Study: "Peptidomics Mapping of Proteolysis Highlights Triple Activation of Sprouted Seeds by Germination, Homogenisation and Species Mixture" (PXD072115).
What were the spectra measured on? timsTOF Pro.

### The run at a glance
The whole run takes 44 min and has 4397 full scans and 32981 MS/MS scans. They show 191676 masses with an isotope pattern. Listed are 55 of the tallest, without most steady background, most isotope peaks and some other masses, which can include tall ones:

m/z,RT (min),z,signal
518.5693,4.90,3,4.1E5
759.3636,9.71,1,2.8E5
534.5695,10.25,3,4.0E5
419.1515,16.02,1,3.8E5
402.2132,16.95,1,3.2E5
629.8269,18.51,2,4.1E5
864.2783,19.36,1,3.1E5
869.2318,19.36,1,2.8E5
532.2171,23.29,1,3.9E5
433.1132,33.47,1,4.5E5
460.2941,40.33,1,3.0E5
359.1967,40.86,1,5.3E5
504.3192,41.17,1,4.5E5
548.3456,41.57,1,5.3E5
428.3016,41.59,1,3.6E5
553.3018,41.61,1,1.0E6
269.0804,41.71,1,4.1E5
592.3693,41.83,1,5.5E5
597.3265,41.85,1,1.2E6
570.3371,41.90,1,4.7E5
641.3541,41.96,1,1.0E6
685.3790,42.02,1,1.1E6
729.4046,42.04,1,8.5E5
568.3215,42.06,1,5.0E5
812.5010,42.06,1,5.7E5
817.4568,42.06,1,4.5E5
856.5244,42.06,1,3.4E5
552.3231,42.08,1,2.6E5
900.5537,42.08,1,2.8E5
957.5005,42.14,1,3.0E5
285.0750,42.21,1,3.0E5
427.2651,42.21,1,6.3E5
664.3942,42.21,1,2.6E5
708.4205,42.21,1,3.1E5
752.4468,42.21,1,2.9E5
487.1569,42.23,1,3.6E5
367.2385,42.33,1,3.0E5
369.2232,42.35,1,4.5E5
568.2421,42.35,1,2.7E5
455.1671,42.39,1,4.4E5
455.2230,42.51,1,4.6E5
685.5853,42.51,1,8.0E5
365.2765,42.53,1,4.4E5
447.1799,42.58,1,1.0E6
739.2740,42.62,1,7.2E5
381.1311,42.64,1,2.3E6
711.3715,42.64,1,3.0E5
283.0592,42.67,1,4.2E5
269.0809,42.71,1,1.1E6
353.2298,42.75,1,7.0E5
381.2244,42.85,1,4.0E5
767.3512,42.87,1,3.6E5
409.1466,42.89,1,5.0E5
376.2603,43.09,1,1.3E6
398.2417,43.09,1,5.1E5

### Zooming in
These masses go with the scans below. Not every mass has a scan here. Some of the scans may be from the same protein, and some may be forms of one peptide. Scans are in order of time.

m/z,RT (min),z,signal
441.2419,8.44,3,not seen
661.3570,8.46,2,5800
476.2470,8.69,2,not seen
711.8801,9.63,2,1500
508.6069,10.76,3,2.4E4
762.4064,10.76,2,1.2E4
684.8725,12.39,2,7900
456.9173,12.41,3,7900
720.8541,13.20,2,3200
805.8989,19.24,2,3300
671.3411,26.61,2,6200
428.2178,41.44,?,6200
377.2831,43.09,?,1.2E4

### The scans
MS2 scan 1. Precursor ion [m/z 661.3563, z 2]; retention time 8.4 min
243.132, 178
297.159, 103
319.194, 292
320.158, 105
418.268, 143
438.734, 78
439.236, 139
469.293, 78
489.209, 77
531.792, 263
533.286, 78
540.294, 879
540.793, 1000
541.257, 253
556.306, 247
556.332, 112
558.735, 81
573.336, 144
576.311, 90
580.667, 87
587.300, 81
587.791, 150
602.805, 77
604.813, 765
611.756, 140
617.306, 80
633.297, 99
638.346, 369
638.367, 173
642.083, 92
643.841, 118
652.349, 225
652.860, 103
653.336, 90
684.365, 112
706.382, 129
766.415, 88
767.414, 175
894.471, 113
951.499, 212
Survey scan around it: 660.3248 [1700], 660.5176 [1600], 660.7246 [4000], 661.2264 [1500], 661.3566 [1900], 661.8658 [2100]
Matched peaks: 319.194 is y_3+ +ATK; 418.268 is y_4+ +V; 638.346 is y_6+ +GY; 766.415 is y_7+ +Q; 894.471 is y_8+ +Q; 951.499 is y_9+ +G; 540.294 is y_10++ +K; 604.813 is y_11++ +E; 243.132 is b_2+ +IE; 556.306 is b_5+ +KGQ; 684.365 is b_6+ +Q; 438.734 is y_8-H2O++; 531.792 is y_10-NH3++; 652.349 is precursor-H2O++; 320.158 is int. GYV; 540.793 is y_10++ isotope
Candidate peptides:
1. IEKGQQGYVATK (prob. 99%)
Protein: Seed biotin-containing protein SBP65 (LOC101504303, A0A1S2XET4)

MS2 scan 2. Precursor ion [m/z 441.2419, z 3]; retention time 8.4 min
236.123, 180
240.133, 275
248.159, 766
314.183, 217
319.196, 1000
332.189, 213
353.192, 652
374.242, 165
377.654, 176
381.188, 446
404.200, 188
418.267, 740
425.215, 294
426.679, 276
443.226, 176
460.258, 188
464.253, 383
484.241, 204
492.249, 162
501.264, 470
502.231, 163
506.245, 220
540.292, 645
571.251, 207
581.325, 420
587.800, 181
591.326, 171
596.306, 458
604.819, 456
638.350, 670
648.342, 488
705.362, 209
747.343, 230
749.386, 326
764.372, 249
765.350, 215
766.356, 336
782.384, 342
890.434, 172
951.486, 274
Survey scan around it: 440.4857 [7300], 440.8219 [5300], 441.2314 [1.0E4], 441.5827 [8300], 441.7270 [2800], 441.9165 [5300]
The same neutral mass as scan 1, in a different charge state and at about the same time. Recurring here: scan 1's y_3+, y_4+, y_6+, y_9+, y_10++ and y_11++.
Matched peaks: 248.159 is y_2+ +TK; 319.196 is y_3+ +A; 418.267 is y_4+ +V; 581.325 is y_5+ +Y; 638.350 is y_6+ +G; 951.486 is y_9+ +GQQ; 540.292 is y_10++ +K; 604.819 is y_11++ +E; 749.386 is y_7-NH3+; 596.306 is y_11-NH3++; 314.183 is int. KGQ; 443.226 is int. EKGQ
Candidate peptides:
1. IEKGQQGYVATK (prob. 99%)
Protein: Seed biotin-containing protein SBP65 (LOC101504303, A0A1S2XET4)

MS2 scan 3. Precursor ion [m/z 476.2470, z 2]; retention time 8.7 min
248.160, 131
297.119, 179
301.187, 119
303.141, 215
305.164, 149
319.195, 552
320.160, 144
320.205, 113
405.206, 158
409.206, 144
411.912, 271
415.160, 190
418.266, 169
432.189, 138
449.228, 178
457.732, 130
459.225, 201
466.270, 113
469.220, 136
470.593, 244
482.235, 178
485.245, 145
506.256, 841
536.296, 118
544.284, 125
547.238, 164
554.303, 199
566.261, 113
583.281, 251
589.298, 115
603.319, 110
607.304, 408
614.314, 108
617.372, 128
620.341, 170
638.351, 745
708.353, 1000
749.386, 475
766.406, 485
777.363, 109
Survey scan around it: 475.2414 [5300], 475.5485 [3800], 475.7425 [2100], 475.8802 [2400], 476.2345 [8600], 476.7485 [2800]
Against scan 1, the neutral mass is about 370.22 Da lighter. Recurring here: that scan's y_3+, y_4+, y_6+ and y_7+.
Matched peaks: 248.160 is y_2+ +TK; 319.195 is y_3+ +A; 418.266 is y_4+ +V; 638.351 is y_6+ +GY; 766.406 is y_7+ +Q; 301.187 is y_3-H2O+; 620.341 is y_6-H2O+; 749.386 is y_7-NH3+; 297.119 is b_3-NH3+; 320.160 is int. GYV
Candidate peptides:
1. GQQGYVATK (prob. 99%)
Protein: Seed biotin-containing protein SBP65 (LOC101504303, A0A1S2XET4)

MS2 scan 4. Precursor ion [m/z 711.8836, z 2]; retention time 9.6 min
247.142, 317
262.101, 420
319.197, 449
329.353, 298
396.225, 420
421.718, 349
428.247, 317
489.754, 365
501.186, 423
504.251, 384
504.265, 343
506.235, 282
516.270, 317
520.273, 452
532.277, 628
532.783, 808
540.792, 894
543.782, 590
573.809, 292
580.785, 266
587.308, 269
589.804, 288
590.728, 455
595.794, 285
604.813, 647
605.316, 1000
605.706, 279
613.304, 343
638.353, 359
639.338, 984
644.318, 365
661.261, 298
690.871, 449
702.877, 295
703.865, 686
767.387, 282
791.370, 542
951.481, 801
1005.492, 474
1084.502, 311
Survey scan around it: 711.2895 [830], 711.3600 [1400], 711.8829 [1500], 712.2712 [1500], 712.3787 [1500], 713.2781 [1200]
Relative to scan 2, this peptide measures about 101.05 Da heavier. Shared peaks include that scan's y_3+, y_6+, y_9+ and y_11++.
Matched peaks: 319.197 is y_3+ +ATK; 638.353 is y_6+ +GYV; 951.481 is y_9+ +GQQ; 604.813 is y_11++ +EK; 421.718 is b_8++; 1005.492 is b_9+ +Y; 639.338 is b_6-H2O+; 543.782 is b_10-H2O++; 702.877 is precursor-H2O++; 428.247 is int. IEKG
Candidate peptides:
1. TIEKGQQGYVATK (prob. 99%)
Protein: Seed biotin-containing protein SBP65 (LOC101504303, A0A1S2XET4)

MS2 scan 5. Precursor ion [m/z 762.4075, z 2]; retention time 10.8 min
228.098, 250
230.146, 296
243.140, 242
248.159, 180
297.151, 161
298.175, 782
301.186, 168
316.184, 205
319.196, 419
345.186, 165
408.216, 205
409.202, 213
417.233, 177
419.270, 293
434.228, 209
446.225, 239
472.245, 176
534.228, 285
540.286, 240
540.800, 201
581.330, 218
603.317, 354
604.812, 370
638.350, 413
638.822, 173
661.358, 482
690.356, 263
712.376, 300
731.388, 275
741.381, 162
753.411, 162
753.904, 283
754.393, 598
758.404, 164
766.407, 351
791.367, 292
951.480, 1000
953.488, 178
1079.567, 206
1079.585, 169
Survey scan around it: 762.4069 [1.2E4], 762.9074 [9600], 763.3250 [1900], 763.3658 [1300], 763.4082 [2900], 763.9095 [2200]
Compared with scan 4, this peptide measures about 101.05 Da heavier. The peaks in common include scan 4's y_3+, y_6+, y_9+ and y_11++. Shifted by that mass, divided by the ion's charge: that scan's b_8++ to 472.245 (b_9++ here).
Matched peaks: 248.159 is y_2+ +TK; 319.196 is y_3+ +A; 581.330 is y_5+ +YV; 638.350 is y_6+ +G; 766.407 is y_7+ +Q; 951.480 is y_9+ +GQ; 1079.585 is y_10+ +K; 540.286 is y_10++; 604.812 is y_11++ +E; 661.358 is y_12++ +I; 316.184 is b_3+ +TTI; 758.404 is b_7+; 472.245 is b_9++ +QG; 603.317 is b_11++ +YV; 638.822 is b_12++ +A; 230.146 is y_2-H2O+; 301.186 is y_3-H2O+; 298.175 is b_3-H2O+; 741.381 is b_7-NH3+; 753.411 is precursor-H2O++; 753.904 is precursor-NH3++
Candidate peptides:
1. TTIEKGQQGYVATK (prob. 99%)
Protein: Seed biotin-containing protein SBP65 (LOC101504303, A0A1S2XET4)

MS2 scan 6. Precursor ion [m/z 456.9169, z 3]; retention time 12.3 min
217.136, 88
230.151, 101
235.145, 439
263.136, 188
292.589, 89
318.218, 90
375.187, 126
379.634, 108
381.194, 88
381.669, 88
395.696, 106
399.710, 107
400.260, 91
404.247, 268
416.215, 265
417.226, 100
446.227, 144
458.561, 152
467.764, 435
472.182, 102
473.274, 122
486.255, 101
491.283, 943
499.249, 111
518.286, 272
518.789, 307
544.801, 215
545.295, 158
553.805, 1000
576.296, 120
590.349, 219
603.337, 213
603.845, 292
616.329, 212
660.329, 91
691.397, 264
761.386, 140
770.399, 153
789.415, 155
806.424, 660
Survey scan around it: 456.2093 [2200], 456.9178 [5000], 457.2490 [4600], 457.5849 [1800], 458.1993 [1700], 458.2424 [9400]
Matched peaks: 404.247 is y_4+; 491.283 is y_5+ +S; 590.349 is y_6+ +V; 691.397 is y_7+ +T; 806.424 is y_8+ +D; 467.764 is y_9++ +K; 518.286 is y_10++ +T; 553.805 is y_11++ +A; 603.337 is y_12++ +V; 263.136 is b_2+ +YV; 576.296 is b_11++; 473.274 is y_5-H2O+; 544.801 is y_11-H2O++; 545.295 is y_11-NH3++; 660.329 is b_6-H2O+; 761.386 is b_7-H2O+; 381.194 is b_7-H2O++; 235.145 is a_2+; 230.151 is int. TK; 375.187 is int. TVSS; 416.215 is int. ATKD; 446.227 is int. TKDT; 518.789 is y_10++ isotope; 603.845 is y_12++ isotope
Candidate peptides:
1. YVATKDTVSSVAK (prob. 99%)
Protein: Seed biotin-containing protein SBP65 (LOC101504303, A0A1S2XET4)

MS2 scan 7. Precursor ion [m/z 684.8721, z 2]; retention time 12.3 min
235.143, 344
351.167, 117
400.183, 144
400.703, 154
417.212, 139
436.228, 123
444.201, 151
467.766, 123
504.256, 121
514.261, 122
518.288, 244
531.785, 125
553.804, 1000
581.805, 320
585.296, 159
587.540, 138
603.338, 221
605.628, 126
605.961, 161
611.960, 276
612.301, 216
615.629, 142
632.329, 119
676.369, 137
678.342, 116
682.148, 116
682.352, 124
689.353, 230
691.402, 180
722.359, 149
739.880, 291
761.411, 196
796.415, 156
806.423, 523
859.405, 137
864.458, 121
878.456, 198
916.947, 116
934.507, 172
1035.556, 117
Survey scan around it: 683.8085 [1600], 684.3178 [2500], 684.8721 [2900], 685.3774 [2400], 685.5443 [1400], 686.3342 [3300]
The same neutral mass as scan 6, in a different charge state and at about the same time. Shared peaks include that scan's y_7+, y_8+, y_9++, y_10++, y_11++ and y_12++.
Matched peaks: 691.402 is y_7+; 806.423 is y_8+ +D; 934.507 is y_9+ +K; 467.766 is y_9++; 1035.556 is y_10+ +T; 518.288 is y_10++; 553.804 is y_11++ +A; 603.338 is y_12++ +V; 678.342 is b_6+; 878.456 is b_8+ +TV; 417.212 is b_4-H2O+; 235.143 is a_2+; 676.369 is precursor-NH3++
Candidate peptides:
1. YVATKDTVSSVAK (prob. 99%)
Protein: Seed biotin-containing protein SBP65 (LOC101504303, A0A1S2XET4)

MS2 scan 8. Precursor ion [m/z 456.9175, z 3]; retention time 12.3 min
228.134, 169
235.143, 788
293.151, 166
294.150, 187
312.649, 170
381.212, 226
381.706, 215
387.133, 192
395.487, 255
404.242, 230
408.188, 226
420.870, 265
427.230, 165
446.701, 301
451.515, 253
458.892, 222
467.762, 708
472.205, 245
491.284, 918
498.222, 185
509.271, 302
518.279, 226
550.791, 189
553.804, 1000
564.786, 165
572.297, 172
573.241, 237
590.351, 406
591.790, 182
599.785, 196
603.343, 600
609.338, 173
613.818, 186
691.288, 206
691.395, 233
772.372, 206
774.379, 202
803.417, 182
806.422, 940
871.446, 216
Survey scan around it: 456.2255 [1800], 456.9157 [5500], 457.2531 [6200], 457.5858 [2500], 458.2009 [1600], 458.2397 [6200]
The same neutral mass as scan 7, at another charge and at about the same time. Shared peaks include that scan's y_7+, y_8+, y_9++, y_10++, y_11++ and y_12++.
Matched peaks: 404.242 is y_4+; 491.284 is y_5+ +S; 590.351 is y_6+ +V; 691.395 is y_7+ +T; 806.422 is y_8+ +D; 467.762 is y_9++ +K; 518.279 is y_10++ +T; 553.804 is y_11++ +A; 603.343 is y_12++ +V; 235.143 is a_2+
Candidate peptides:
1. YVATKDTVSSVAK (prob. 99%)
Protein: Seed biotin-containing protein SBP65 (LOC101504303, A0A1S2XET4)

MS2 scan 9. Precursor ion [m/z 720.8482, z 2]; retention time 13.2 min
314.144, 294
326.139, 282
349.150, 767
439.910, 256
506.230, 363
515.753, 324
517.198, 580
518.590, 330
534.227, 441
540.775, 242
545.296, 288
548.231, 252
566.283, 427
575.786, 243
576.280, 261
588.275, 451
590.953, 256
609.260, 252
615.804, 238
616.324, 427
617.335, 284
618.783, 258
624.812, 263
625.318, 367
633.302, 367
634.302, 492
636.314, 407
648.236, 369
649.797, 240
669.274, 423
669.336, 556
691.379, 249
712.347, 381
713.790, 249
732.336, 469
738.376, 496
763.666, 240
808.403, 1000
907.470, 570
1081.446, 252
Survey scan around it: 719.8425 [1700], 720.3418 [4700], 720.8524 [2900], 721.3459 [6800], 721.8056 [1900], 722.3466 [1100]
Matched peaks: 636.314 is y_6+; 808.403 is y_8+ +AT; 907.470 is y_9+ +V; 314.144 is b_3+ +GQQ; 534.227 is b_5+ +GY; 633.302 is b_6+ +V; 624.812 is b_12++; 517.198 is b_5-NH3+; 515.753 is b_10-H2O++; 615.804 is b_12-H2O++; 506.230 is a_5+; 349.150 is int. QGY; 625.318 is b_12++ isotope
Candidate peptides:
1. GQQGYVATKDTVSS (prob. 90%)
Protein: Seed biotin-containing protein SBP65 (LOC101504303, A0A1S2XET4)

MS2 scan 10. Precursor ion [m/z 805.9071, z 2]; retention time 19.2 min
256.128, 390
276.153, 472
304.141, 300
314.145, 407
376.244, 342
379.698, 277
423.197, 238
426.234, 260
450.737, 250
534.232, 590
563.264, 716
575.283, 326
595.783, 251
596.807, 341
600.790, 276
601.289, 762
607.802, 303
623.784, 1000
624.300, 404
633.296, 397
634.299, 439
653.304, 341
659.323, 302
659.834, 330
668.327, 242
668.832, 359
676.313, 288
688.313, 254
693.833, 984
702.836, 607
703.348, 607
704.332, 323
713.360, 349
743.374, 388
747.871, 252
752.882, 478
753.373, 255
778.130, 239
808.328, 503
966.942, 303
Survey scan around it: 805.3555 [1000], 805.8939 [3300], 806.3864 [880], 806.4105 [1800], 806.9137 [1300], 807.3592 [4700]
Compared with scan 9, this peptide measures about 170.12 Da heavier. Shared peaks include scan 9's b_3+, b_5+ and b_6+.
Matched peaks: 276.153 is y_3+ +SVA; 713.360 is y_14++; 314.145 is b_3+ +GQQ; 534.232 is b_5+ +GY; 633.296 is b_6+ +V; 704.332 is b_7+ +A; 575.283 is b_11++; 668.327 is b_13++ +VS; 659.323 is b_13-H2O++; 702.836 is b_14-H2O++; 668.832 is b_13++ isotope
Candidate peptides:
1. GQQGYVATKDTVSSVA (prob. 85%)
2. none of these (prob. 15%)
Protein: Seed biotin-containing protein SBP65 (LOC101504303, A0A1S2XET4)

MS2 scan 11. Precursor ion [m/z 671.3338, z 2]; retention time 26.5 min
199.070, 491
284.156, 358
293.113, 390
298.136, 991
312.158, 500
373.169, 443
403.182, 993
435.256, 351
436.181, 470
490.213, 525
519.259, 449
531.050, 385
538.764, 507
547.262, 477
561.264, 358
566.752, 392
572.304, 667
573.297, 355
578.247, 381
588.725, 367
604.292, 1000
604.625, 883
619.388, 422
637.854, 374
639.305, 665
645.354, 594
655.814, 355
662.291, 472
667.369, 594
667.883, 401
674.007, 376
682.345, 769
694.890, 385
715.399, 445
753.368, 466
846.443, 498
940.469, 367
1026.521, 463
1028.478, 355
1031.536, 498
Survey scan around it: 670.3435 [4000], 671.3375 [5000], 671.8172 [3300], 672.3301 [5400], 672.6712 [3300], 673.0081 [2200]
Matched peaks: 682.345 is y_6+; 753.368 is y_7+ +A; 1026.521 is y_10+ +SSV; 403.182 is b_4+; 490.213 is b_5+ +S; 1031.536 is b_11+; 293.113 is y_2-H2O+; 199.070 is b_2-H2O+; 298.136 is b_3-H2O+; 373.169 is int. TAAE
Candidate peptides:
1. DTVSSVAKTAAEY (prob. 99%)
Protein: Seed biotin-containing protein SBP65 (LOC101504303, A0A1S2XET4)

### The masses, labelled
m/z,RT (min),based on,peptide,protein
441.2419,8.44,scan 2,IEKGQQGYVATK,Seed biotin-containing protein SBP65 (A0A1S2XET4)
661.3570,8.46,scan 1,IEKGQQGYVATK,Seed biotin-containing protein SBP65 (A0A1S2XET4)
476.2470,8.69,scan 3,GQQGYVATK,Seed biotin-containing protein SBP65 (A0A1S2XET4)
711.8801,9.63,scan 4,TIEKGQQGYVATK,Seed biotin-containing protein SBP65 (A0A1S2XET4)
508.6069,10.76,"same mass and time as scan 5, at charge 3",TTIEKGQQGYVATK,Seed biotin-containing protein SBP65 (A0A1S2XET4)
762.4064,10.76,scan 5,TTIEKGQQGYVATK,Seed biotin-containing protein SBP65 (A0A1S2XET4)
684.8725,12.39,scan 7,YVATKDTVSSVAK,Seed biotin-containing protein SBP65 (A0A1S2XET4)
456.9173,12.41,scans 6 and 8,YVATKDTVSSVAK,Seed biotin-containing protein SBP65 (A0A1S2XET4)
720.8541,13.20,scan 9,GQQGYVATKDTVSS,Seed biotin-containing protein SBP65 (A0A1S2XET4)
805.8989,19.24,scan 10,GQQGYVATKDTVSSVA,Seed biotin-containing protein SBP65 (A0A1S2XET4)
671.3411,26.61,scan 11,DTVSSVAKTAAEY,Seed biotin-containing protein SBP65 (A0A1S2XET4)
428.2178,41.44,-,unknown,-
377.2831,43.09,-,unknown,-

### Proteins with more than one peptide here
- Scans 1, 2, 3, 4, 5, 6, 7, 8, 9, 10 and 11: 8 peptides of Seed biotin-containing protein SBP65 (LOC101504303, A0A1S2XET4). These scans cover residues 317-343 of its 667 residues.